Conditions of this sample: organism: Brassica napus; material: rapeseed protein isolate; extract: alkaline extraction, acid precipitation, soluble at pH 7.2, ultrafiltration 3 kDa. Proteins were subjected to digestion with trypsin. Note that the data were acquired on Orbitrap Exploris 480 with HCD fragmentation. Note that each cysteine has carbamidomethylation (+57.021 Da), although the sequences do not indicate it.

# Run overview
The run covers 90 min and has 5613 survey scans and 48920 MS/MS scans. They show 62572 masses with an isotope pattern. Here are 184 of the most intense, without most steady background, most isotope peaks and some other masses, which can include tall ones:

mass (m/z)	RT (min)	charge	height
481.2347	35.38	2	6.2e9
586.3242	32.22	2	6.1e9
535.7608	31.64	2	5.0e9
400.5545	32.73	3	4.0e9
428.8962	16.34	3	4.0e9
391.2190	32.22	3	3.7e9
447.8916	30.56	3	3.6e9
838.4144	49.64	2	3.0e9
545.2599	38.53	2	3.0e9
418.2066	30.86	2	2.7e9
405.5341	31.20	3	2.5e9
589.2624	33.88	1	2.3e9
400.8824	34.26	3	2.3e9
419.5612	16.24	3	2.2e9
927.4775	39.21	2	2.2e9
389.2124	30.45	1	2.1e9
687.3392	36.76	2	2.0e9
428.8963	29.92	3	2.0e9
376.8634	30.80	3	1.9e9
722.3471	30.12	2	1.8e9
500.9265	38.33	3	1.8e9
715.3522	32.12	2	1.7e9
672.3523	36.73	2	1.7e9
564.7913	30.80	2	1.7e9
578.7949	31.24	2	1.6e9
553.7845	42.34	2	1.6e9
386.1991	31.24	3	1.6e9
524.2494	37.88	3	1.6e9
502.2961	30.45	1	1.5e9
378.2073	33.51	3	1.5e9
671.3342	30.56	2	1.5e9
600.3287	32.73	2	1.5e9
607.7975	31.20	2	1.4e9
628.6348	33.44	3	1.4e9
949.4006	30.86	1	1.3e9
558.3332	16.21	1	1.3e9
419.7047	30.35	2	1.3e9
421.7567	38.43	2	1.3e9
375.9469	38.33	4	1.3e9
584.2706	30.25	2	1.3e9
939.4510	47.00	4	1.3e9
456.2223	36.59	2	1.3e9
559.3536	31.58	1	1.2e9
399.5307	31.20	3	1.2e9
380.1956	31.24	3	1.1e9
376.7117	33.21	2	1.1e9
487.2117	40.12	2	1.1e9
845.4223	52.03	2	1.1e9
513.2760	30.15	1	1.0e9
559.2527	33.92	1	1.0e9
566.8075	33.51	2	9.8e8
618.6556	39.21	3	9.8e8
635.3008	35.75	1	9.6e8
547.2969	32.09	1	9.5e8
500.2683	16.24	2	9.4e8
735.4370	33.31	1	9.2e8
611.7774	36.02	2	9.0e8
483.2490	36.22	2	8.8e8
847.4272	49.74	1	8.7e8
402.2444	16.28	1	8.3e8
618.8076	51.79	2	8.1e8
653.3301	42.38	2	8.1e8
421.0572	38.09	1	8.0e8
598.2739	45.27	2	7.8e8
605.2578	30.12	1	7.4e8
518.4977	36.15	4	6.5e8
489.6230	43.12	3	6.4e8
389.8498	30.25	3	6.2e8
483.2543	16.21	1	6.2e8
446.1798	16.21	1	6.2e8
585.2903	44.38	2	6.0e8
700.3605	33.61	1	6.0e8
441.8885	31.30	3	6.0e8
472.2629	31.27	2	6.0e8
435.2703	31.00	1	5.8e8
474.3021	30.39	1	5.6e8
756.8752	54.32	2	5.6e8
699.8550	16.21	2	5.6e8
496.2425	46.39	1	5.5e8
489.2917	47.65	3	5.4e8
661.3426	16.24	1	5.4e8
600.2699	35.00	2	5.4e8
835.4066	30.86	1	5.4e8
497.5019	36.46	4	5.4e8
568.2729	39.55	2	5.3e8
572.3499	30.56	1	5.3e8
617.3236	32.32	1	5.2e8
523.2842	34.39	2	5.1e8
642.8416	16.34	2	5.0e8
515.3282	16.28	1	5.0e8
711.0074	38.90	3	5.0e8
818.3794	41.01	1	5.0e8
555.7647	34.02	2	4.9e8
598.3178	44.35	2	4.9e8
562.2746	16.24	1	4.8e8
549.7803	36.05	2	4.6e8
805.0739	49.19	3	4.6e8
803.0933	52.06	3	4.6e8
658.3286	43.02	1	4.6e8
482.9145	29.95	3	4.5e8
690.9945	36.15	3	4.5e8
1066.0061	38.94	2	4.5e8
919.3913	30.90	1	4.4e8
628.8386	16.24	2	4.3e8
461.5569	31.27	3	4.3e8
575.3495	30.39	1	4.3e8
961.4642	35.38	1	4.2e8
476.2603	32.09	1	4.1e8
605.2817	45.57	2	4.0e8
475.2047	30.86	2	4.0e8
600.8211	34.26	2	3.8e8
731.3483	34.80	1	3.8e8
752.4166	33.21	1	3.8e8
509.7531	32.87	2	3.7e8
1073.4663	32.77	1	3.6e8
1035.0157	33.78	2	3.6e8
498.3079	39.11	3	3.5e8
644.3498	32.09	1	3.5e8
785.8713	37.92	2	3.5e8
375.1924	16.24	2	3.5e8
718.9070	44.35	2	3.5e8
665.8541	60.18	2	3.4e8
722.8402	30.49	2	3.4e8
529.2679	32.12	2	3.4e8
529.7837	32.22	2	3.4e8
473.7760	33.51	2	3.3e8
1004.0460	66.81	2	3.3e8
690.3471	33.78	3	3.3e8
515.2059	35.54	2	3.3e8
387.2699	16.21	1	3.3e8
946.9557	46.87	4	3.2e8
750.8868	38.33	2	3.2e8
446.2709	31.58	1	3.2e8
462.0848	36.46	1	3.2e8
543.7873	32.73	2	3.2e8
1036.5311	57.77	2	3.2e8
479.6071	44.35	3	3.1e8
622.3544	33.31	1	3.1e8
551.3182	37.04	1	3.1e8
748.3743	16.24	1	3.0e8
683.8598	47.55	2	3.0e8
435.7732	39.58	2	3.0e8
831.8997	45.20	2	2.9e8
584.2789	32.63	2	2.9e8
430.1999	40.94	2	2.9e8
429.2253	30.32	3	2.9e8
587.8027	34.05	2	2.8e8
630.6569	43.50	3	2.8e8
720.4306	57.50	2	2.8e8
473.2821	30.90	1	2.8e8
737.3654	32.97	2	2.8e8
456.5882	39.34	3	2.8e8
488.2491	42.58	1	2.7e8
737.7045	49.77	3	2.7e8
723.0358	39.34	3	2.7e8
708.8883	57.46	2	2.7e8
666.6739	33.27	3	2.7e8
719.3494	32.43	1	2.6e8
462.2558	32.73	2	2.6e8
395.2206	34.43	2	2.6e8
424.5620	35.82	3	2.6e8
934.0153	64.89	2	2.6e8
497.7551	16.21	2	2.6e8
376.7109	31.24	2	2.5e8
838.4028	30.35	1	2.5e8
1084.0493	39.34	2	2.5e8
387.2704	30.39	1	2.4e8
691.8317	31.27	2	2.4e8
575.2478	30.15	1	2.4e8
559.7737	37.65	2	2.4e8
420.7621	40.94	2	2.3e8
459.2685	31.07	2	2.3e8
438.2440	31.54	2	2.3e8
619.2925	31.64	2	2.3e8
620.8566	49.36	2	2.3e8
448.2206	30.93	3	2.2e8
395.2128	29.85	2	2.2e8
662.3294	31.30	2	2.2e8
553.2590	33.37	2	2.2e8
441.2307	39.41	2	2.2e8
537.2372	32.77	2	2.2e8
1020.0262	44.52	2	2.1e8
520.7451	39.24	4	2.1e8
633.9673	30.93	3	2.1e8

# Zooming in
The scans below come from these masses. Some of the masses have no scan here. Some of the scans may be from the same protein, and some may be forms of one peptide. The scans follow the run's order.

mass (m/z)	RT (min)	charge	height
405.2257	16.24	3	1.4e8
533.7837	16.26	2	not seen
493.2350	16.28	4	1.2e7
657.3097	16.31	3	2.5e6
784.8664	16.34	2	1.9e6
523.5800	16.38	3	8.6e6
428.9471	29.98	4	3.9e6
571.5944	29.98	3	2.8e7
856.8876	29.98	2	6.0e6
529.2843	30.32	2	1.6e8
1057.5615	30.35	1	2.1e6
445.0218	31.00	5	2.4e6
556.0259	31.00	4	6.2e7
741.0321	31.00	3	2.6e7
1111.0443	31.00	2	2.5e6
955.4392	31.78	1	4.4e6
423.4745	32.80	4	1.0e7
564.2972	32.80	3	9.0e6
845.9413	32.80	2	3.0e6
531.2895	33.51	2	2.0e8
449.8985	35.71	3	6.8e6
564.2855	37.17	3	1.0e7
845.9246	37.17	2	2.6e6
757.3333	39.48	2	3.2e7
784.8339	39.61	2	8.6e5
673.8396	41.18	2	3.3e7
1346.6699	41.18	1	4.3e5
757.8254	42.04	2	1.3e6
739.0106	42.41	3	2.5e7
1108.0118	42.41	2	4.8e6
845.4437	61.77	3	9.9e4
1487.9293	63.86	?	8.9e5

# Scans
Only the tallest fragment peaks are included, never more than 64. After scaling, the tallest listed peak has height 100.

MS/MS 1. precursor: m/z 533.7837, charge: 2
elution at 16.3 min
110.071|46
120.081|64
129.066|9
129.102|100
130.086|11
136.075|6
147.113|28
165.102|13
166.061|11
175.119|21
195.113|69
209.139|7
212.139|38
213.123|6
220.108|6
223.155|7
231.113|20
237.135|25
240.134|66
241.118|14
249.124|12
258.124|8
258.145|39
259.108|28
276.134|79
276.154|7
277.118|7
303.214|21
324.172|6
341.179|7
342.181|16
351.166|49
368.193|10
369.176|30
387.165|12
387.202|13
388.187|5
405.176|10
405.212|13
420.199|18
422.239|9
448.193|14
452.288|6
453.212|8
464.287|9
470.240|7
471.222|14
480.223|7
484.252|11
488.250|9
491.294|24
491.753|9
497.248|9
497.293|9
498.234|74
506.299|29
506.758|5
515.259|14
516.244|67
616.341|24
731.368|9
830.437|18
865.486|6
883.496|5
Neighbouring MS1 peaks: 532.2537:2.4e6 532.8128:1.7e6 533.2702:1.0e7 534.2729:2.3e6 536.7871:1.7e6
Identified fragments:
y1 +R 175.119
y2 +K 303.214
y5 +PTD 616.341
y6 +D 731.368
y7 +V 830.437
y8^2 +H 484.252
b2 +VH 237.135
a2 209.139
imm(H) 110.071
Possible peptides:
1. VHVDPTDKR: 0.90
Protein: a variant or close relative of Oleosin S2-2 (S2, C3S7F1)

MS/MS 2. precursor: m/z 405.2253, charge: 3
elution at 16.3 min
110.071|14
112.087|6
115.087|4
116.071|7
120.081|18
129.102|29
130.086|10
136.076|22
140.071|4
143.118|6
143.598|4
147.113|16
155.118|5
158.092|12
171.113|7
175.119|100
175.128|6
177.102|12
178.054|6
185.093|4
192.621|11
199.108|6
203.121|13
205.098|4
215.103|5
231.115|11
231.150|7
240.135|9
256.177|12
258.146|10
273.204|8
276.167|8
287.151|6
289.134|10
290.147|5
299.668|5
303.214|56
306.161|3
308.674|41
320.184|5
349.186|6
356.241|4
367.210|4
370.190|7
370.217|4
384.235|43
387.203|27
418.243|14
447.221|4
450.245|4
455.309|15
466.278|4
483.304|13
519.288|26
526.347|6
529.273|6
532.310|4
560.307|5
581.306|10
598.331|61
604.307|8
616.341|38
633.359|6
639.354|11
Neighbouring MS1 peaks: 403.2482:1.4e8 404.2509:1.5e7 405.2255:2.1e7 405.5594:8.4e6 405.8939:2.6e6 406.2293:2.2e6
Identified fragments:
y1 +R 175.119
y2 +K 303.214
y3 +D 418.243
y4 +T 519.288
y5 +P 616.341
y5^2 308.674
b2 +RV 256.177
b3 +Q 384.235
b3^2 192.621
b4 +V 483.304
b5 +D 598.331
b5^2 299.668
y1-NH3 158.092
y2-NH3^2 143.598
b2-NH3^2 120.081
b3-NH3 367.210
b4-NH3 466.278
b5-NH3 581.306
a3 356.241
a4 455.309
internal PT-CO 171.113
internal PT 199.108
internal VD 215.103
imm(R-NH3) 112.087
Possible peptides:
1. RVQVDPTDKR: 0.99
Protein: Oleosin S2-2 (S2, C3S7F1)

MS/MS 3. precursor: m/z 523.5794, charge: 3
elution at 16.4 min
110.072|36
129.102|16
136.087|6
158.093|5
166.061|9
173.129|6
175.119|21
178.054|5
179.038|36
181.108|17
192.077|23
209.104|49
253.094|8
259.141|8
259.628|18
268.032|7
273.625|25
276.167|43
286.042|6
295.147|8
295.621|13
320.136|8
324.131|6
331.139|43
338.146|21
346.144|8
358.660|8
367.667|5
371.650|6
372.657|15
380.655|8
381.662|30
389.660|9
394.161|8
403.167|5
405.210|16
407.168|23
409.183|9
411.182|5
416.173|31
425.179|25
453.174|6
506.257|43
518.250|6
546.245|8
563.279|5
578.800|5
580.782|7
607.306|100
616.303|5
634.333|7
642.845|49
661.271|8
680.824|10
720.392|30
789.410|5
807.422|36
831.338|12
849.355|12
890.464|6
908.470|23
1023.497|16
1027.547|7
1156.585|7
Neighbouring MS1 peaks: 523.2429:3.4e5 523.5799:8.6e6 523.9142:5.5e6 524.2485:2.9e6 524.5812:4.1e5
Identified fragments:
y1 +R 175.119
y2 +T 276.167
y3 +E 405.210
y4 +T 506.257
y5 +T 607.306
y6 +L 720.392
y7 +S 807.422
y8 +T 908.470
y9 +D 1023.497
y10^2 +H 580.782
y11^2 +A 616.303
y12^2 +E 680.824
b2 +AH 209.104
b3 +E 338.146
b4 +A 409.183
b5 +H 546.245
b5^2 273.625
b6 +D 661.271
b6^2 331.139
b7^2 +T 381.662
b8 +S 849.355
b8^2 425.179
y1-NH3 158.093
y2-NH3 259.141
y7-H2O 789.410
y8-H2O 890.464
b3-H2O 320.136
b7-H2O^2 372.657
b8-H2O 831.338
b8-H2O^2 416.173
a2 181.108
a5 518.250
internal HD 253.094
internal AHD 324.131
internal EAHD 453.174
imm(H) 110.072
Possible peptides:
1. AHEAHDTSLTTETR: 0.99
Protein: a variant or close relative of Oleosin S2-2 (S2, C3S7F1)

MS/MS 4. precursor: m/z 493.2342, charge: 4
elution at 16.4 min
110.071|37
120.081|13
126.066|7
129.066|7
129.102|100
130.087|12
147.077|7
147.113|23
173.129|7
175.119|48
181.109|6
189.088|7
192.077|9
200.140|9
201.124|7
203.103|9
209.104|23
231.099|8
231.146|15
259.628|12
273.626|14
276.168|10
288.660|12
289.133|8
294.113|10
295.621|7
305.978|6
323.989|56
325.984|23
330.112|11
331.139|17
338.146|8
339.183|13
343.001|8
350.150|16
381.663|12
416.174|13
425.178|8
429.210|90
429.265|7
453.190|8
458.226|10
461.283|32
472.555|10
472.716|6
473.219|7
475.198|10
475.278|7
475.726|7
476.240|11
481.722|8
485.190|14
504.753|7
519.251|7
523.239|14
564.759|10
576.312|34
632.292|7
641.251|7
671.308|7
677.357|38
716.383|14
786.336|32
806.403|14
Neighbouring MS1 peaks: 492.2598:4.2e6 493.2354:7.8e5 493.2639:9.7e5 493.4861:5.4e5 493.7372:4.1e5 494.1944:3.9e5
Identified fragments:
y1 +R 175.119
y2 +T 276.168
y4 +GK 461.283
y4^2 231.146
y5 +N[+0.9840] 576.312
y5^2 288.660
y6 +T 677.357
y6^2 339.183
y7 +E 806.403
y9^2 +TT 504.753
b2 +AH 209.104
b3 +E 338.146
b5^2 +AH 273.626
b6^2 +D 331.139
b7^2 +T 381.663
b8^2 +S 425.178
b9^2 +L 481.722
b8-H2O^2 416.174
b9-H2O^2 472.716
b10-H2O^2 523.239
a2 181.109
imm(H) 110.071
b9-H2O^2 iso1 473.219
Possible peptides:
1. AHEAHDTSLTTETN[+0.9840]GKTR: 0.99
Protein: a variant or close relative of Oleosin S2-2 (S2, C3S7F1)

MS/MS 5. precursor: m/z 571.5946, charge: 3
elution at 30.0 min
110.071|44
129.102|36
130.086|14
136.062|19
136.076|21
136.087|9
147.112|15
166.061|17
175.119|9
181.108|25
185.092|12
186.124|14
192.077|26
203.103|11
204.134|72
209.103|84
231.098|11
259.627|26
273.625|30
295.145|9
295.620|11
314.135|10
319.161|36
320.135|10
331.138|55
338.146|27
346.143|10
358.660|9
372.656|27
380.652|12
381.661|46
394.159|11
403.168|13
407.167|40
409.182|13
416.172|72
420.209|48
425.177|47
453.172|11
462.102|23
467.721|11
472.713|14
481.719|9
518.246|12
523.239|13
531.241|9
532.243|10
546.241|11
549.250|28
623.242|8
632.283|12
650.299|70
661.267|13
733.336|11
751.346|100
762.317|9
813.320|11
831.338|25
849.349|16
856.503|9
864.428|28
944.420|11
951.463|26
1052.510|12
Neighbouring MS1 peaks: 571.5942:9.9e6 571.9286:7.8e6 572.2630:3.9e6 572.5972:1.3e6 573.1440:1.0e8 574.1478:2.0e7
Compared with scan 4, this peptide measures about 257.15 Da lighter. Recurring here: scan 4's b2, b3, b5^2, b6^2, b7^2, b8^2 and b9^2. Shifted by that mass: scan 4's y4 to 204.134 (y2 here), y5 to 319.161 (y3 here), y6 to 420.209 (y4 here), y7 to 549.250 (y5 here).
Identified fragments:
y1 +K 147.112
y2 +G 204.134
y3 +N[+0.9840] 319.161
y4 +T 420.209
y5 +E 549.250
y6 +T 650.299
y7 +T 751.346
y8 +L 864.428
y9 +S 951.463
y10 +T 1052.510
b2 +AH 209.103
b3 +E 338.146
b4 +A 409.182
b5 +H 546.241
b5^2 273.625
b6 +D 661.267
b6^2 331.138
b7 +T 762.317
b7^2 381.661
b8 +S 849.349
b8^2 425.177
b9^2 +L 481.719
b10^2 +T 532.243
y1-H2O 129.102
y1-NH3 130.086
y2-H2O 186.124
y5-H2O 531.241
y6-H2O 632.283
y7-H2O 733.336
y9-NH3^2 467.721
y10-NH3^2 518.246
b3-H2O 320.135
b7-H2O^2 372.656
b8-H2O 831.338
b8-H2O^2 416.172
b9-H2O 944.420
b9-H2O^2 472.713
b10-H2O^2 523.239
a2 181.108
internal TT-H2O 185.092
internal TT 203.103
internal TE 231.098
internal EAHD 453.172
imm(H) 110.071
Possible peptides:
1. AHEAHDTSLTTETN[+0.9840]GK: 0.99
Protein: a variant or close relative of Oleosin S2-2 (S2, C3S7F1)

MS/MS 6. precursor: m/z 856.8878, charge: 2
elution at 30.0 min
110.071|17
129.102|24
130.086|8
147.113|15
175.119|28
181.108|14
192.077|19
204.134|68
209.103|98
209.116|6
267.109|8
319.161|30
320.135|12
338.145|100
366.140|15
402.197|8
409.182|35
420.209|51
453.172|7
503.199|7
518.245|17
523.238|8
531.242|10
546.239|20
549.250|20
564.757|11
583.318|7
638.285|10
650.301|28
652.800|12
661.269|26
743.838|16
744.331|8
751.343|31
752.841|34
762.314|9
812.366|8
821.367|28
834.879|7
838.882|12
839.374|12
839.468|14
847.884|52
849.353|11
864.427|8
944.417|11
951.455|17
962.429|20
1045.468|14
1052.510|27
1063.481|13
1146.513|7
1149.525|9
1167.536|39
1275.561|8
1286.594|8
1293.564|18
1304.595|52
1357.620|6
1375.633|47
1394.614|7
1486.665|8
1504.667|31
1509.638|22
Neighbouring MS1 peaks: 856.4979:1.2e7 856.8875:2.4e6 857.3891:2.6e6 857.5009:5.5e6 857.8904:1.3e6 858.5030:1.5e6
The same neutral mass as scan 5, in a different charge state and at about the same time. The peaks in common include scan 5's y3, y4, y5, y6, y7, y8, y9 and y10.
Identified fragments:
y1 +K 147.113
y2 +G 204.134
y3 +N[+0.9840] 319.161
y4 +T 420.209
y5 +E 549.250
y6 +T 650.301
y7 +T 751.343
y8 +L 864.427
y9 +S 951.455
y10 +T 1052.510
y11 +D 1167.536
y12 +H 1304.595
y12^2 652.800
y13 +A 1375.633
y14 +E 1504.667
y14^2 752.841
y15^2 +H 821.367
b2 +AH 209.103
b3 +E 338.145
b4 +A 409.182
b5 +H 546.239
b6 +D 661.269
b7 +T 762.314
b8 +S 849.353
b9 +L 962.429
b10 +T 1063.481
b12 +TE 1293.564
b13 +T 1394.614
b14 +N[+0.9840] 1509.638
y1-H2O 129.102
y1-NH3 130.086
y4-H2O 402.197
y5-H2O 531.242
y10-NH3^2 518.245
y11-H2O 1149.525
y12-H2O 1286.594
y13-H2O 1357.620
y14-H2O 1486.665
y14-H2O^2 743.838
y14-NH3^2 744.331
y15-H2O^2 812.366
b3-H2O 320.135
b9-H2O 944.417
b10-H2O 1045.468
b10-H2O^2 523.238
b11-H2O 1146.513
b12-H2O 1275.561
b12-H2O^2 638.285
a2 181.108
parent-H2O^2 847.884
internal HE 267.109
internal EAHD 453.172
imm(H) 110.071
Possible peptides:
1. AHEAHDTSLTTETN[+0.9840]GK: 0.99
Protein: a variant or close relative of Oleosin S2-2 (S2, C3S7F1)

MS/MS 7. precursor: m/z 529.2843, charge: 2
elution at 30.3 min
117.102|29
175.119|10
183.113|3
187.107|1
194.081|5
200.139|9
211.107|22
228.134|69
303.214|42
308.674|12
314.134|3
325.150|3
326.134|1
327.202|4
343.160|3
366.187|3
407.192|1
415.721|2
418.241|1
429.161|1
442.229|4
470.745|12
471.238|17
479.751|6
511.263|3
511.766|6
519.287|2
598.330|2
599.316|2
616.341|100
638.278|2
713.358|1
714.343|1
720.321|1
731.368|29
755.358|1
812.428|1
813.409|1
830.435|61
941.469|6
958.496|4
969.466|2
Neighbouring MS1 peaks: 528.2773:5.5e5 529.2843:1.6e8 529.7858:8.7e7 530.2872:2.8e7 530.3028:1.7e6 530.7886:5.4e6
Relative to scan 2, this peptide measures about 156.10 Da lighter. The peaks in common include that scan's y1, y2, y3, y4, y5 and y5^2. Moved by the same mass: that scan's b3 to 228.134 (b2 here), b4 to 327.202 (b3 here), b5 to 442.229 (b4 here).
Identified fragments:
y1 +R 175.119
y2 +K 303.214
y3 +D 418.241
y4 +T 519.287
y5 +P 616.341
y5^2 308.674
y6 +D 731.368
y6^2 366.187
y7 +V 830.435
y7^2 415.721
y8 +Q 958.496
y8^2 479.751
b2 +VQ 228.134
b3 +V 327.202
b4 +D 442.229
b7 +PTD 755.358
y5-H2O 598.330
y5-NH3 599.316
y6-H2O 713.358
y6-NH3 714.343
y7-H2O 812.428
y7-NH3 813.409
y8-NH3 941.469
y8-H2O^2 470.745
y8-NH3^2 471.238
b2-NH3 211.107
a2 200.139
internal DPT 314.134
internal QVD 343.160
internal DPTD 429.161
Possible peptides:
1. VQVDPTDKR: 0.99
Protein: Oleosin S2-2 (S2, C3S7F1)

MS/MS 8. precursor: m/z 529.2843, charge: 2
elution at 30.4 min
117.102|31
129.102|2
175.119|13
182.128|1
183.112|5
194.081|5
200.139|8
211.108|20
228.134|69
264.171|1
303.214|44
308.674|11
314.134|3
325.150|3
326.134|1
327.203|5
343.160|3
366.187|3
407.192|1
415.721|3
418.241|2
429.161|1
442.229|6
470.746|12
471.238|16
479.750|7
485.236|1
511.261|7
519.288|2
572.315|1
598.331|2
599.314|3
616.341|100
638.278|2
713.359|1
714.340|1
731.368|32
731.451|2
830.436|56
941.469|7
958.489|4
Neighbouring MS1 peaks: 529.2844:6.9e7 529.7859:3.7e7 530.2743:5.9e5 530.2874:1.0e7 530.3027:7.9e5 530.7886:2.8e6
Same precursor as scan 7 and at about the same time. The peaks in common include that scan's y5, y5^2, y6, y6^2, y7, y7^2, y8 and y8^2.
Identified fragments:
y1 +R 175.119
y2 +K 303.214
y3 +D 418.241
y4 +T 519.288
y5 +P 616.341
y5^2 308.674
y6 +D 731.368
y6^2 366.187
y7 +V 830.436
y7^2 415.721
y8 +Q 958.489
y8^2 479.750
b2 +VQ 228.134
b3 +V 327.203
b4 +D 442.229
y5-H2O 598.331
y5-NH3 599.314
y6-H2O 713.359
y6-NH3 714.340
y8-NH3 941.469
y8-H2O^2 470.746
y8-NH3^2 471.238
b2-NH3 211.108
a2 200.139
internal DPT 314.134
internal QVD 343.160
internal DPTD 429.161
Possible peptides:
1. VQVDPTDKR: 0.99
Protein: Oleosin S2-2 (S2, C3S7F1)

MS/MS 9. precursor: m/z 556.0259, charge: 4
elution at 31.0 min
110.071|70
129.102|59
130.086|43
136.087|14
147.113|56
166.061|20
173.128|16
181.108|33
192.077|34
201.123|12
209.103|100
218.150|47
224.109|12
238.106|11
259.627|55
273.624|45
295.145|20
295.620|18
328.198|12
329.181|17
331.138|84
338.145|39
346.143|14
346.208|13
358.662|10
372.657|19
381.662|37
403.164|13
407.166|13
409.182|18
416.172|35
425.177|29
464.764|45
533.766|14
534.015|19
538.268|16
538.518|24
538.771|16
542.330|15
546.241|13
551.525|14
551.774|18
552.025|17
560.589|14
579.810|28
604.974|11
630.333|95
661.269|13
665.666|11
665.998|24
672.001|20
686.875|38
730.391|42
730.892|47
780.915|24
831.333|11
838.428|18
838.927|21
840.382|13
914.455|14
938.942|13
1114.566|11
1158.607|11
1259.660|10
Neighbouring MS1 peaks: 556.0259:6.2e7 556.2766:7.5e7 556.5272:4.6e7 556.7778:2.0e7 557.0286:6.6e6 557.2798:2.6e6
Compared with scan 3, this peptide measures about 652.36 Da heavier. Recurring here: that scan's b3, b4, b5, b5^2, b6, b6^2, b7^2 and b8^2. Shifted by that mass: scan 3's y4 to 1158.607 (y10 here), y5 to 1259.660 (y11 here).
Identified fragments:
y1 +K 147.113
y2 +A 218.150
y3 +Q 346.208
y5 +PV 542.330
y8^2 +TRE 464.764
y10 +TE 1158.607
y10^2 579.810
y11 +T 1259.660
y11^2 630.333
y12^2 +L 686.875
y13^2 +S 730.391
y14^2 +T 780.915
y15^2 +D 838.428
y16^3 +H 604.974
y19^4 +HEA 538.268
b2 +AH 209.103
b3 +E 338.145
b4 +A 409.182
b5 +H 546.241
b5^2 273.624
b6 +D 661.269
b6^2 331.138
b7^2 +T 381.662
b8^2 +S 425.177
b15^2 840.382
b15^3 560.589
y1-H2O 129.102
y1-NH3 130.086
y2-NH3 201.123
y3-H2O 328.198
y3-NH3 329.181
b7-H2O^2 372.657
b8-H2O 831.333
b8-H2O^2 416.172
a2 181.108
parent-H2O^4 551.525
parent-NH3^4 551.774
imm(H) 110.071
y19^4 iso1 538.518
y19^4 iso2 538.771
parent-NH3^4 iso1 552.025
y13^2 iso1 730.892
y15^2 iso1 838.927
Possible peptides:
1. AHEAHDTSLTTETREPVQAK: 0.99
Protein: a variant or close relative of Oleosin S2-2 (S2, C3S7F1)

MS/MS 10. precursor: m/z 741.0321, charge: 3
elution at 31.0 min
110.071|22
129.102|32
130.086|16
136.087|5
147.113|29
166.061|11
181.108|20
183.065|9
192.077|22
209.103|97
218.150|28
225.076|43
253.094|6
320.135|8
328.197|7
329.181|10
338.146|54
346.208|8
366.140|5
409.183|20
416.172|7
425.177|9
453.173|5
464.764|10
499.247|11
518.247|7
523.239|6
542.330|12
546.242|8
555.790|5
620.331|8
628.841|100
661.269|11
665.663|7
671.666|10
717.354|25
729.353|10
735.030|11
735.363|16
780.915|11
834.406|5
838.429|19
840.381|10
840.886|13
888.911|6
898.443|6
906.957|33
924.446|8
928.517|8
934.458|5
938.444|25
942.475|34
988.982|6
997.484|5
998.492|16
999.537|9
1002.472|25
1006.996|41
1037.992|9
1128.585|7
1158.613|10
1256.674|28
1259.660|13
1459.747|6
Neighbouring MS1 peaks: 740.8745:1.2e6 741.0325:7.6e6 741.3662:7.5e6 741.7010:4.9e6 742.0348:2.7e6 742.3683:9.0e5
Same neutral mass as scan 9, in a different charge state and at about the same time. The peaks in common include scan 9's y2, y3, y5, y8^2, y10, y11, y14^2 and y15^2.
Identified fragments:
y1 +K 147.113
y2 +A 218.150
y3 +Q 346.208
y5 +PV 542.330
y8 +TRE 928.517
y8^2 464.764
y10 +TE 1158.613
y11 +T 1259.660
y14^2 +TSL 780.915
y15^2 +D 838.429
y16^2 +H 906.957
y17^2 +A 942.475
y18^2 +E 1006.996
y18^3 671.666
y19^3 +H 717.354
b2 +AH 209.103
b3 +E 338.146
b4 +A 409.183
b5 +H 546.242
b6 +D 661.269
b8^2 +TS 425.177
b15^2 840.381
b16^2 +P 888.911
b17^2 +V 938.444
b18^2 +Q 1002.472
b19^2 +A 1037.992
y1-H2O 129.102
y1-NH3 130.086
y3-H2O 328.197
y3-NH3 329.181
y16-NH3^2 898.443
y18-NH3^2 998.492
b3-H2O 320.135
b8-H2O^2 416.172
b10-H2O^2 523.239
a2 181.108
a5 518.247
parent-H2O^3 735.030
parent-NH3^3 735.363
internal HD 253.094
internal EAHD 453.173
imm(H) 110.071
b15^2 iso1 840.886
Possible peptides:
1. AHEAHDTSLTTETREPVQAK: 0.99
Protein: a variant or close relative of Oleosin S2-2 (S2, C3S7F1)

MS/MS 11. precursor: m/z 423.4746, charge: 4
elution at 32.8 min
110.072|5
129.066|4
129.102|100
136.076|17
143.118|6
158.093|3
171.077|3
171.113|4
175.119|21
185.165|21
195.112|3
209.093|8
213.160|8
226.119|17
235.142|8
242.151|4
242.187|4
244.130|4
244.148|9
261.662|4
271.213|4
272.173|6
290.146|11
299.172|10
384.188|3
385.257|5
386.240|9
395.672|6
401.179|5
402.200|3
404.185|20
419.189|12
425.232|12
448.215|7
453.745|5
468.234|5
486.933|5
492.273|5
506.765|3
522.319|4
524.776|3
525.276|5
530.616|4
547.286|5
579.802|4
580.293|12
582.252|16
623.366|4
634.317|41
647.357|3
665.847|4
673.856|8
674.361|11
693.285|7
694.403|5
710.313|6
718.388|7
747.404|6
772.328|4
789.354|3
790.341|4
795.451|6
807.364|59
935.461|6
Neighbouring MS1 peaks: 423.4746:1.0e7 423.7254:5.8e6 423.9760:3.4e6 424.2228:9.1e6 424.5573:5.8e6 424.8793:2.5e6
Identified fragments:
y1 +R 175.119
y2 +D 290.146
y3 +E 419.189
y4 +Y 582.252
y5 +Q 710.313
y6 +P 807.364
y6^2 404.185
y7 +K 935.461
y7^2 468.234
y8^2 +L 524.776
y11^2 +GLQ 673.856
y12^3 +K 492.273
y13^3 +D 530.616
b4 402.200
y1-NH3 158.093
y3-H2O 401.179
y5-NH3 693.285
y6-H2O 789.354
y6-NH3 790.341
y6-NH3^2 395.672
y9-H2O^2 579.802
y9-NH3^2 580.293
b4-H2O 384.188
internal GLQ 299.172
imm(Y) 136.076
y11^2 iso1 674.361
Possible peptides:
1. TDKGLQLKPQYEDR: 0.99
Protein: a variant or close relative of Oleosin S2-2 (S2, C3S7F1)

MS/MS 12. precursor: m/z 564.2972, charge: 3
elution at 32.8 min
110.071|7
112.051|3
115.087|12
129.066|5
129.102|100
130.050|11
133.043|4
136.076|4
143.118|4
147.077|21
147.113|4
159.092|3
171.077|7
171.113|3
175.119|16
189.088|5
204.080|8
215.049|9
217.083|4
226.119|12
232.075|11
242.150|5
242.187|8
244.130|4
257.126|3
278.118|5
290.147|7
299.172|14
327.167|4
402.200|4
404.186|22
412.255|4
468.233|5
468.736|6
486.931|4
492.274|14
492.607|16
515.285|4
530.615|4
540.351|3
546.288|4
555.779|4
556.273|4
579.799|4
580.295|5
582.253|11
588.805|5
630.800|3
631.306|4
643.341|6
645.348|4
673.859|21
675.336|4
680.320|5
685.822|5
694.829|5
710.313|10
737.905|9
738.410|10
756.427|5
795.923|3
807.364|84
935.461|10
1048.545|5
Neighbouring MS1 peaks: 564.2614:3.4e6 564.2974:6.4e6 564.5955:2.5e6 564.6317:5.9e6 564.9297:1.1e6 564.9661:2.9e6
The same neutral mass as scan 11, at another charge and at about the same time. Shared peaks include that scan's y5, y6, y6^2, y7, y7^2, y11^2, y12^3 and y13^3.
Identified fragments:
y1 +R 175.119
y2 +D 290.147
y4 +YE 582.253
y5 +Q 710.313
y6 +P 807.364
y6^2 404.186
y7 +K 935.461
y7^2 468.233
y8 +L 1048.545
y9^2 +Q 588.805
y10^2 +L 645.348
y11^2 +G 673.859
y12^2 +K 737.905
y12^3 492.274
y13^3 +D 530.615
b2 +TD 217.083
b4 +KG 402.200
b5 +L 515.285
b6 +Q 643.341
b7 +L 756.427
y9-H2O^2 579.799
y9-NH3^2 580.295
b3-H2O 327.167
b7-H2O 738.410
a2 189.088
internal GL-CO 143.118
internal GL 171.113
internal PQ 226.119
internal LQ 242.150
internal LK 242.187
internal DK 244.130
internal GLQ 299.172
internal GLQL 412.255
imm(Y) 136.076
y7^2 iso1 468.736
y12^3 iso1 492.607
Possible peptides:
1. TDKGLQLKPQYEDR: 0.99
Protein: a variant or close relative of Oleosin S2-2 (S2, C3S7F1)

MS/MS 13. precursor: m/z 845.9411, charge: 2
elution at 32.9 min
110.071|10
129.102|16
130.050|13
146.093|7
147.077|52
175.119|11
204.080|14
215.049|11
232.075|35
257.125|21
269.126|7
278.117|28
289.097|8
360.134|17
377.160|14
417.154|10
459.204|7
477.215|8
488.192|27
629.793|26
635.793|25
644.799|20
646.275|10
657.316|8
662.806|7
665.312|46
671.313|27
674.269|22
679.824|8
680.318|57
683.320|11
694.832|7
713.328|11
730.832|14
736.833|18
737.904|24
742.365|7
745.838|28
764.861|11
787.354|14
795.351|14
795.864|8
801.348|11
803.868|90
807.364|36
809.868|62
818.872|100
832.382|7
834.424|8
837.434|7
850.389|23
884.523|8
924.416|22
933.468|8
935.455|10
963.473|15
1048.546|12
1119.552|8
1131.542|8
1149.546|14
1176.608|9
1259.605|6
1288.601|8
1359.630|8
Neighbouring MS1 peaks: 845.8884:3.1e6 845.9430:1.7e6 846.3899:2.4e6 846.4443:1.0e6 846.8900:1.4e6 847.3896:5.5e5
Same neutral mass as scan 11, in a different charge state and at about the same time. Recurring here: scan 11's y1, y6 and y7.
Identified fragments:
y1 +R 175.119
y6 807.364
y7 +K 935.455
y8 +L 1048.546
y9 +Q 1176.608
y12^2 +KGL 737.904
b8 884.523
parent-NH3^2 837.434
Possible peptides:
1. TDKGLQLKPQYEDR: 0.90
Protein: a variant or close relative of Oleosin S2-2 (S2, C3S7F1)

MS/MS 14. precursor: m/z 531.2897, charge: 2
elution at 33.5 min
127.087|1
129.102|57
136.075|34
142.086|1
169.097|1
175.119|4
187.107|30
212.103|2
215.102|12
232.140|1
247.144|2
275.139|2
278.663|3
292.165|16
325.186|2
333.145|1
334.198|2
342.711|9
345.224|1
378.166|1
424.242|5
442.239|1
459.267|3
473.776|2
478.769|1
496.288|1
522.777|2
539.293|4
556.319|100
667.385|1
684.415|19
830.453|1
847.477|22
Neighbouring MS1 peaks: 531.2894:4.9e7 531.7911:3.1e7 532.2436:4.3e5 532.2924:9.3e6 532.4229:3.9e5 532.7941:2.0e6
Identified fragments:
y1 +R 175.119
y5 556.319
y5^2 278.663
y6 +K 684.415
y6^2 342.711
y7 +Y 847.477
y7^2 424.242
y8^2 +V 473.776
b2 +DV 215.102
b3 +Y 378.166
y5-NH3 539.293
y6-NH3 667.385
y6-NH3^2 334.198
y7-NH3 830.453
a2 187.107
parent-NH3^2 522.777
internal YK 292.165
internal PQV 325.186
imm(Y) 136.075
Possible peptides:
1. DVYKGPQVR: 0.70
2. DVYKPGQVR: 0.15
Protein: Vps72/YL1 C-terminal domain-containing protein (HID58_090929, A0ABQ7X8A7), if the peptide is right

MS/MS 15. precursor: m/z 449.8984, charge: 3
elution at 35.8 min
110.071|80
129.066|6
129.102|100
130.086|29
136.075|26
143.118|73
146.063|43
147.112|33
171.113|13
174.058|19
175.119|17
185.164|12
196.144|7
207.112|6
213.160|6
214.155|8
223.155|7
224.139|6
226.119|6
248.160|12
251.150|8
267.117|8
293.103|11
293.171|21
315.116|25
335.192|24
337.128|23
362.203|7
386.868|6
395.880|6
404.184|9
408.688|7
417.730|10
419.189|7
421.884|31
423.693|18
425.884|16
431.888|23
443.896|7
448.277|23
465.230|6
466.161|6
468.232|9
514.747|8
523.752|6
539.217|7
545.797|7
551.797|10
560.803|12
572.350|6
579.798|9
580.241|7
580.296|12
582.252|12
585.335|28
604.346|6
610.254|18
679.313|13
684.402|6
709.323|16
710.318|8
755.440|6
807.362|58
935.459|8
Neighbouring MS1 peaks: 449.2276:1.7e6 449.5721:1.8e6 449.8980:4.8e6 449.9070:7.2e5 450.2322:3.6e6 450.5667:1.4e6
Identified fragments:
y1 +R 175.119
y3 +ED 419.189
y4 +Y 582.252
y6 +PQ 807.362
y6^2 404.184
b2 +GL 171.113
a2 143.118
imm(Y) 136.075
Possible peptides:
1. GLQLQPQYEDR selected as M+1: 0.80
Protein: a variant or close relative of Oleosin S2-2 (S2, C3S7F1), if the peptide is right

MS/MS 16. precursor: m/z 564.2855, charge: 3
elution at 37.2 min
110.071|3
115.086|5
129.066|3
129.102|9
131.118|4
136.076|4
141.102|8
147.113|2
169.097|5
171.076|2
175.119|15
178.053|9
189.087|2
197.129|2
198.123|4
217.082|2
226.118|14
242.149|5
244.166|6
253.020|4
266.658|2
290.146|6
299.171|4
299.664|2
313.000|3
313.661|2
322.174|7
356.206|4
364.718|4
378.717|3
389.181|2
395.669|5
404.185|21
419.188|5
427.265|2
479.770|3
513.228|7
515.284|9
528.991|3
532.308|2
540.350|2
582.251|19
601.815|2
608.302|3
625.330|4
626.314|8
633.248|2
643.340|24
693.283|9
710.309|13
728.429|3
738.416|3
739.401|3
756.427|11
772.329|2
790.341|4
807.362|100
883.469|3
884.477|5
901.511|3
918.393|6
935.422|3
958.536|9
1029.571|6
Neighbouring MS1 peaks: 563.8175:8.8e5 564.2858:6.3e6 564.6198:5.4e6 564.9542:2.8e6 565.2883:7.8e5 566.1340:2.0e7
Identified fragments:
y1 +R 175.119
y2 +D 290.146
y3 +E 419.188
y4 +Y 582.251
y5 +Q 710.309
y6 +P 807.362
y6^2 404.185
y7 +Q 935.422
b2 +TD 217.082
b5 +KGL 515.284
b6 +Q 643.340
b6^2 322.174
b7 +L 756.427
b7^2 378.717
b8 +Q 884.477
y5-NH3 693.283
y6-NH3 790.341
y6-NH3^2 395.669
y7-NH3 918.393
b6-H2O 625.330
b6-NH3 626.314
b6-NH3^2 313.661
b7-H2O 738.416
b7-NH3 739.401
a2 189.087
a7 728.429
internal QP-CO 198.123
internal QP 226.118
internal LQ 242.149
internal GLQ 299.171
internal PQY 389.181
internal KGLQ 427.265
internal PQYED 633.248
imm(Y) 136.076
Possible peptides:
1. TDKGLQLQPQYEDR: 0.99
Protein: a variant or close relative of Oleosin S2-2 (S2, C3S7F1)

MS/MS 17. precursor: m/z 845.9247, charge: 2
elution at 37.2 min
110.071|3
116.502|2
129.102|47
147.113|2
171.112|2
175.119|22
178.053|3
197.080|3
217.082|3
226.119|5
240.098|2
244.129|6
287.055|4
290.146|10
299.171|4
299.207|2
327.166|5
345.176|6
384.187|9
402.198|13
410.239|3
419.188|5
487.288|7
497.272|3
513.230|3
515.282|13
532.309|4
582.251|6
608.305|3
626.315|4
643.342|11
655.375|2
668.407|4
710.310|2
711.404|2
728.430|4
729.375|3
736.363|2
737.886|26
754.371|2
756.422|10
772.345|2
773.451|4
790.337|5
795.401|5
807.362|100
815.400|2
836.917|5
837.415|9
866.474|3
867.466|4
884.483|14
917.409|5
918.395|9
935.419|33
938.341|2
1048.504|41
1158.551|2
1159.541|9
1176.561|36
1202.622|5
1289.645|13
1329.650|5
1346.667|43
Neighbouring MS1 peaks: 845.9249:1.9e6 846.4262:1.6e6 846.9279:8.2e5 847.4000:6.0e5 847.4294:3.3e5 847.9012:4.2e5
The same neutral mass as scan 16, in a different charge state and at about the same time. The peaks in common include scan 16's b8, y1, y2, y3, y4, y5, y6 and y7.
Identified fragments:
y1 +R 175.119
y2 +D 290.146
y3 +E 419.188
y4 +Y 582.251
y5 +Q 710.310
y6 +P 807.362
y7 +Q 935.419
y8 +L 1048.504
y9 +Q 1176.561
y10 +L 1289.645
y11 +G 1346.667
y12^2 +K 737.886
y13^2 +D 795.401
b2 +TD 217.082
b3 +K 345.176
b4 +G 402.198
b5 +L 515.282
b6 +Q 643.342
b7 +L 756.422
b8 +Q 884.483
y6-NH3 790.337
y7-H2O 917.409
y7-NH3 918.395
y9-H2O 1158.551
y9-NH3 1159.541
y11-NH3 1329.650
y12-NH3^2 729.375
b3-H2O 327.166
b4-H2O 384.187
b5-H2O 497.272
b6-NH3 626.315
b8-H2O 866.474
a5 487.288
a7 728.430
parent-H2O^2 836.917
parent-NH3^2 837.415
internal GL 171.112
internal QP 226.119
internal DK 244.129
internal GLQ 299.171
internal KGL 299.207
Possible peptides:
1. TDKGLQLQPQYEDR: 0.99
Protein: a variant or close relative of Oleosin S2-2 (S2, C3S7F1)

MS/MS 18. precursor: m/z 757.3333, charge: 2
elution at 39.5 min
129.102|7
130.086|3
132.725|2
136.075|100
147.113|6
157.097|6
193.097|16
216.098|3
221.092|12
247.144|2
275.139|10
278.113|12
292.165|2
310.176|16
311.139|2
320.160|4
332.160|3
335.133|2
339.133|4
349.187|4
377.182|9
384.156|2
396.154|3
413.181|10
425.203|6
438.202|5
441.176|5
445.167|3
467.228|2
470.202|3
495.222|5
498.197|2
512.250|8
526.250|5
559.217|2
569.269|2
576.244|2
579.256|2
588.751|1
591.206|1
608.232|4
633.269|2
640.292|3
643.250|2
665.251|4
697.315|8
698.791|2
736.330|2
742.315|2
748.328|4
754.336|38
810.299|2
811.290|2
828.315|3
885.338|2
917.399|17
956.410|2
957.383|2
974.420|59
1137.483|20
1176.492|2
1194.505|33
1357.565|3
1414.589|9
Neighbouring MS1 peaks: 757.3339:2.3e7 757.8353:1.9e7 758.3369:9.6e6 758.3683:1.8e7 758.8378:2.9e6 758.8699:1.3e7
Identified fragments:
y1 +K 147.113
y2 +Y 310.176
y3 +D 425.203
y4 +T 526.250
y5 +N 640.292
y6 +G 697.315
y7 +G 754.336
y8 +Y 917.399
y9 +G 974.420
y10 +Y 1137.483
y11 +G 1194.505
y12 +Y 1357.565
y13 +G 1414.589
b2 +VG 157.097
b3 +Y 320.160
b4 +G 377.182
y1-NH3 130.086
y7-H2O 736.330
y9-H2O 956.410
y11-H2O 1176.492
y11-H2O^2 588.751
y13-H2O^2 698.791
b6-H2O 579.256
b7-H2O 742.315
a2 129.102
a3 292.165
a4 349.187
parent-H2O^2 748.328
internal GY-CO 193.097
internal NT 216.098
internal GY 221.092
internal GYG 278.113
internal GYGG 335.133
internal YGY 384.156
internal GYGY 441.176
imm(Y) 136.075
Possible peptides:
1. VGYGYGYGGNTDYK: 0.99
Protein: a variant or close relative of Oleosin S2-2 (S2, C3S7F1)

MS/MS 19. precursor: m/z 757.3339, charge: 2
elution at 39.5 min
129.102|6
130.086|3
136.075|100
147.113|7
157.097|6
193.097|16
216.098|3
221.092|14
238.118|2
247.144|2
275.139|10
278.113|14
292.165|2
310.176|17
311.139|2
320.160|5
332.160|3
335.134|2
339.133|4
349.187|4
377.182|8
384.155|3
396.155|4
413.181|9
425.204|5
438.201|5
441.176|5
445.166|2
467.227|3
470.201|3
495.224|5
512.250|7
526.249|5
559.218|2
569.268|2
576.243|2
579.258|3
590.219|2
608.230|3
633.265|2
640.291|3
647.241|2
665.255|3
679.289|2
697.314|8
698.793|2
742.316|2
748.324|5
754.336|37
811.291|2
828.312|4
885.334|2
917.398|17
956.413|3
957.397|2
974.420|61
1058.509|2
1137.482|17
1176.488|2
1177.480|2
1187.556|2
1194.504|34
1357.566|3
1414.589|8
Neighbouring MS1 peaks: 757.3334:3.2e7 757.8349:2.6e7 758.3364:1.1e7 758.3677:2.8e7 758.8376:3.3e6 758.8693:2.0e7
Same precursor as scan 18 and at about the same time. The peaks in common include that scan's y6, y7, y8, y9, y10, y11, y12 and y13.
Identified fragments:
y1 +K 147.113
y2 +Y 310.176
y3 +D 425.204
y4 +T 526.249
y5 +N 640.291
y6 +G 697.314
y7 +G 754.336
y8 +Y 917.398
y9 +G 974.420
y10 +Y 1137.482
y11 +G 1194.504
y12 +Y 1357.566
y12^2 679.289
y13 +G 1414.589
b2 +VG 157.097
b3 +Y 320.160
b4 +G 377.182
y1-NH3 130.086
y9-H2O 956.413
y9-NH3 957.397
y11-H2O 1176.488
y11-NH3 1177.480
y13-H2O^2 698.793
b6-H2O 579.258
b7-H2O 742.316
a2 129.102
a3 292.165
a4 349.187
parent-H2O^2 748.324
internal GY-CO 193.097
internal NT 216.098
internal GY 221.092
internal GYG 278.113
internal GYGG 335.134
internal YGY 384.155
internal GYGY 441.176
imm(Y) 136.075
Possible peptides:
1. VGYGYGYGGNTDYK: 0.99
Protein: a variant or close relative of Oleosin S2-2 (S2, C3S7F1)

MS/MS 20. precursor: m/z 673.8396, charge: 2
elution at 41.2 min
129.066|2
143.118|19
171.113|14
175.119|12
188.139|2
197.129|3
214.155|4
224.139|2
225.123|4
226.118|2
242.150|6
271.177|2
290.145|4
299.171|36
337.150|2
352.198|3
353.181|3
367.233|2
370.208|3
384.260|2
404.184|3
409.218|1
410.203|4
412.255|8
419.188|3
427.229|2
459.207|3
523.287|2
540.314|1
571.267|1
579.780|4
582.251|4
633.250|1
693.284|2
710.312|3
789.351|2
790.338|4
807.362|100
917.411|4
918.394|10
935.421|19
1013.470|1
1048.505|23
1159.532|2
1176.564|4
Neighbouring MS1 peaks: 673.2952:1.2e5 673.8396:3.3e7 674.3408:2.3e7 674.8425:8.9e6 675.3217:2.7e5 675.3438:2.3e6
Against scan 16, this peptide measures about 344.17 Da lighter. Recurring here: scan 16's y1, y2, y3, y4, y5, y6, y6^2 and y7. Moved by the same mass: scan 16's b5 to 171.113 (b2 here), b6 to 299.171 (b3 here), b7 to 412.255 (b4 here), b8 to 540.314 (b5 here).
Identified fragments:
y1 +R 175.119
y2 +D 290.145
y3 +E 419.188
y4 +Y 582.251
y5 +Q 710.312
y6 +P 807.362
y6^2 404.184
y7 +Q 935.421
y8 +L 1048.505
y9 +Q 1176.564
b2 +GL 171.113
b3 +Q 299.171
b4 +L 412.255
b5 +Q 540.314
y5-NH3 693.284
y6-H2O 789.351
y6-NH3 790.338
y7-H2O 917.411
y7-NH3 918.394
y7-H2O^2 459.207
y9-NH3 1159.532
y9-H2O^2 579.780
b5-NH3 523.287
a2 143.118
a3 271.177
a4 384.260
internal LQ-CO 214.155
internal QP 226.118
internal LQ 242.150
internal QLQ 370.208
internal PQYED 633.250
Possible peptides:
1. GLQLQPQYEDR: 0.99
Protein: a variant or close relative of Oleosin S2-2 (S2, C3S7F1)

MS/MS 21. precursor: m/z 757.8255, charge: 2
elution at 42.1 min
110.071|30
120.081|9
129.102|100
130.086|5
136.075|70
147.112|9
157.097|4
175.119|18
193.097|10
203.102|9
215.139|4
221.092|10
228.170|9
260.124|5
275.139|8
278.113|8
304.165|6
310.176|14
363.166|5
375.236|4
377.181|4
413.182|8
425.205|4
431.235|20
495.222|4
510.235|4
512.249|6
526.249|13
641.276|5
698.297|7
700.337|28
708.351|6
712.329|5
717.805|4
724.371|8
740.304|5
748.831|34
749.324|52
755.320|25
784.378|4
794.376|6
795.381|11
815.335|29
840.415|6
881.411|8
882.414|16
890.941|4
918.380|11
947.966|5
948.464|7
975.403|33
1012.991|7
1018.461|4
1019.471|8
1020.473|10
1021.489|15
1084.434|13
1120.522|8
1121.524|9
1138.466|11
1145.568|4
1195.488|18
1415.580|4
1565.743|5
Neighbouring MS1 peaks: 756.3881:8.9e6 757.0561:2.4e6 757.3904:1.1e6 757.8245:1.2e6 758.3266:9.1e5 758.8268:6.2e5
Relative to scan 19, the neutral mass is about 0.98 Da heavier. Recurring here: scan 19's b2, b4, y1, y2, y3 and y4. Moved by the same mass: that scan's y5 to 641.276, y6 to 698.297, y7 to 755.320, y8 to 918.380, y9 to 975.403.
Identified fragments:
y1 +K 147.112
y2 +Y 310.176
y3 +D 425.205
y4 +T 526.249
y5 +N[+0.9840] 641.276
y6 +G 698.297
y7 +G 755.320
y8 +Y 918.380
y9 +G 975.403
y10 +Y 1138.466
y11 +G 1195.488
y13 +GY 1415.580
b2 +VG 157.097
b4 +YG 377.181
y1-NH3 130.086
a2 129.102
internal GY-CO 193.097
internal GY 221.092
internal GYG 278.113
imm(Y) 136.075
Possible peptides:
1. VGYGYGYGGN[+0.9840]TDYK: 0.99
Protein: a variant or close relative of Oleosin S2-2 (S2, C3S7F1)

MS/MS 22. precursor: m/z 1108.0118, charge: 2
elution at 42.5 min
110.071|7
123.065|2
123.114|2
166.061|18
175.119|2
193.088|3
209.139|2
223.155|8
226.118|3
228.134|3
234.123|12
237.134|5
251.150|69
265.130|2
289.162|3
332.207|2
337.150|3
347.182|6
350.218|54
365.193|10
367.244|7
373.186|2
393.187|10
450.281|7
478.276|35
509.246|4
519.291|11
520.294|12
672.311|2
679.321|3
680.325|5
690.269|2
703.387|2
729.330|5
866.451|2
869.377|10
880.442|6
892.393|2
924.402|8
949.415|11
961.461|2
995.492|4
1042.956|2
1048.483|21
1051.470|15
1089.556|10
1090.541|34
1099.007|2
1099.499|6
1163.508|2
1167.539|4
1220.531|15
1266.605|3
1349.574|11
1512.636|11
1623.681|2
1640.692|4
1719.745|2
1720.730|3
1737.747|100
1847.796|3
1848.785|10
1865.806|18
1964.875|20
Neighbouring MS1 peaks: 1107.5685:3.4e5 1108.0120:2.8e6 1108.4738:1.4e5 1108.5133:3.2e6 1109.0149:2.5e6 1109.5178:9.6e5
Identified fragments:
y1 +R 175.119
y3 +GG 289.162
y5 +GY 509.246
y6 +Y 672.311
y7 +G 729.330
y8 +Y 892.393
y9 +G 949.415
y10 +V 1048.483
y11 +D 1163.508
y12 +G 1220.531
y13 +E 1349.574
y14 +Y 1512.636
y15 +Q 1640.692
y16 +P 1737.747
y16^2 869.377
y17 +Q 1865.806
y18 +V 1964.875
y19^2 +H 1051.470
b2 +IH 251.150
b3 +V 350.218
b4 +Q 478.276
b6 +PQ 703.387
b7 +Y 866.451
b8 +E 995.492
b10 +GD 1167.539
b11 +V 1266.605
y15-NH3 1623.681
y16-H2O 1719.745
y16-NH3 1720.730
y17-H2O 1847.796
y17-NH3 1848.785
y17-H2O^2 924.402
y19-NH3^2 1042.956
b3-H2O 332.207
a2 223.155
a4 450.281
parent-H2O^2 1099.007
parent-NH3^2 1099.499
internal HV-CO 209.139
internal QP 226.118
internal VQ 228.134
internal HV 237.134
internal HVQ 365.193
internal PQYEGD 690.269
imm(H) 110.071
Possible peptides:
1. IHVQPQYEGDVGYGYGYGGR: 0.99
Protein: a variant or close relative of Oleosin S2-2 (S2, C3S7F1)

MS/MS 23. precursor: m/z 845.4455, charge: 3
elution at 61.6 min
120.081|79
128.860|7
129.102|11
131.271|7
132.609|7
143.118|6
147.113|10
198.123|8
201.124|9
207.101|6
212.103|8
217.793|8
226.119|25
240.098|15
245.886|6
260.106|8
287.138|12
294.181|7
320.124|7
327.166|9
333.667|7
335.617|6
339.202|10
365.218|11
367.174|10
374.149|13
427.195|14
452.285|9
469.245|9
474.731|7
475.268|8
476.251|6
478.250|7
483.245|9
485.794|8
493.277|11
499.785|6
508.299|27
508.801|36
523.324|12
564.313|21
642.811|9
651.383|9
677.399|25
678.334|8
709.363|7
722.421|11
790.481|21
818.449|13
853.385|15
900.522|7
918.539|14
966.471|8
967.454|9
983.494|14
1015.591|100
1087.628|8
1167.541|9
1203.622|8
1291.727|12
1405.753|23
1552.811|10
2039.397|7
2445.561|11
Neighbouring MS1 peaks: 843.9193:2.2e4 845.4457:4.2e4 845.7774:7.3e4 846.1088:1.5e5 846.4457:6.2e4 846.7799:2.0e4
Identified fragments: no assignments
Possible peptides: no reliable match

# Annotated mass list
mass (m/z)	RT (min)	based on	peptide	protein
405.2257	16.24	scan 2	RVQVDPTDKR	S2
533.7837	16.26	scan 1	VHVDPTDKR	a variant or close relative of S2
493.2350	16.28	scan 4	AHEAHDTSLTTETN[+0.9840]GKTR	a variant or close relative of S2
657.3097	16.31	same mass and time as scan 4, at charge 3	AHEAHDTSLTTETN[+0.9840]GKTR	a variant or close relative of S2
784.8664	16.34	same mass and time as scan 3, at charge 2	AHEAHDTSLTTETR	a variant or close relative of S2
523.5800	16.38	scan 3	AHEAHDTSLTTETR	a variant or close relative of S2
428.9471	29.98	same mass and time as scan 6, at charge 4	AHEAHDTSLTTETN[+0.9840]GK	a variant or close relative of S2
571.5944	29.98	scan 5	AHEAHDTSLTTETN[+0.9840]GK	a variant or close relative of S2
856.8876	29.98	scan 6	AHEAHDTSLTTETN[+0.9840]GK	a variant or close relative of S2
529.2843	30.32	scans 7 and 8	VQVDPTDKR	S2
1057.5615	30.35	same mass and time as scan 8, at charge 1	VQVDPTDKR	S2
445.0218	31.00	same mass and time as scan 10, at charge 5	AHEAHDTSLTTETREPVQAK	a variant or close relative of S2
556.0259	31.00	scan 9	AHEAHDTSLTTETREPVQAK	a variant or close relative of S2
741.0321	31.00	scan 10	AHEAHDTSLTTETREPVQAK	a variant or close relative of S2
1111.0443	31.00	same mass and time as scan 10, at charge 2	AHEAHDTSLTTETREPVQAK	a variant or close relative of S2
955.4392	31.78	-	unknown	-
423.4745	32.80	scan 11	TDKGLQLKPQYEDR	a variant or close relative of S2
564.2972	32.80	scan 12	TDKGLQLKPQYEDR	a variant or close relative of S2
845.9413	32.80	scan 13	TDKGLQLKPQYEDR	a variant or close relative of S2
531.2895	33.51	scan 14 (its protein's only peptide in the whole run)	DVYKGPQVR (uncertain)	Vps72/YL1 C-terminal domain-containing protein (A0ABQ7X8A7), if the peptide is right (rests on one peptide)
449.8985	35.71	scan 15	GLQLQPQYEDR selected as M+1 (uncertain)	a variant or close relative of S2, if the peptide is right
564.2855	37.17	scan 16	TDKGLQLQPQYEDR	a variant or close relative of S2
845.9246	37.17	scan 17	TDKGLQLQPQYEDR	a variant or close relative of S2
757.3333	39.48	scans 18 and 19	VGYGYGYGGNTDYK	a variant or close relative of S2
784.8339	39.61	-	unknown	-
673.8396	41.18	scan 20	GLQLQPQYEDR	a variant or close relative of S2
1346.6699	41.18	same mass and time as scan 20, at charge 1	GLQLQPQYEDR	a variant or close relative of S2
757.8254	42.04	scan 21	VGYGYGYGGN[+0.9840]TDYK	a variant or close relative of S2
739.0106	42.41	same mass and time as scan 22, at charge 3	IHVQPQYEGDVGYGYGYGGR	a variant or close relative of S2
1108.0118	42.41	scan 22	IHVQPQYEGDVGYGYGYGGR	a variant or close relative of S2
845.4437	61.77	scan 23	unknown	-
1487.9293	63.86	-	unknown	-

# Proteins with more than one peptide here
- Scans 1, 2, 3, 4, 5, 6, 7, 8, 9, 10, 11, 12, 13, 16, 17, 18, 19, 20, 21 and 22: 12 peptides of Oleosin S2-2 (S2, C3S7F1) or of its close relatives. Scan 15 may belong here too.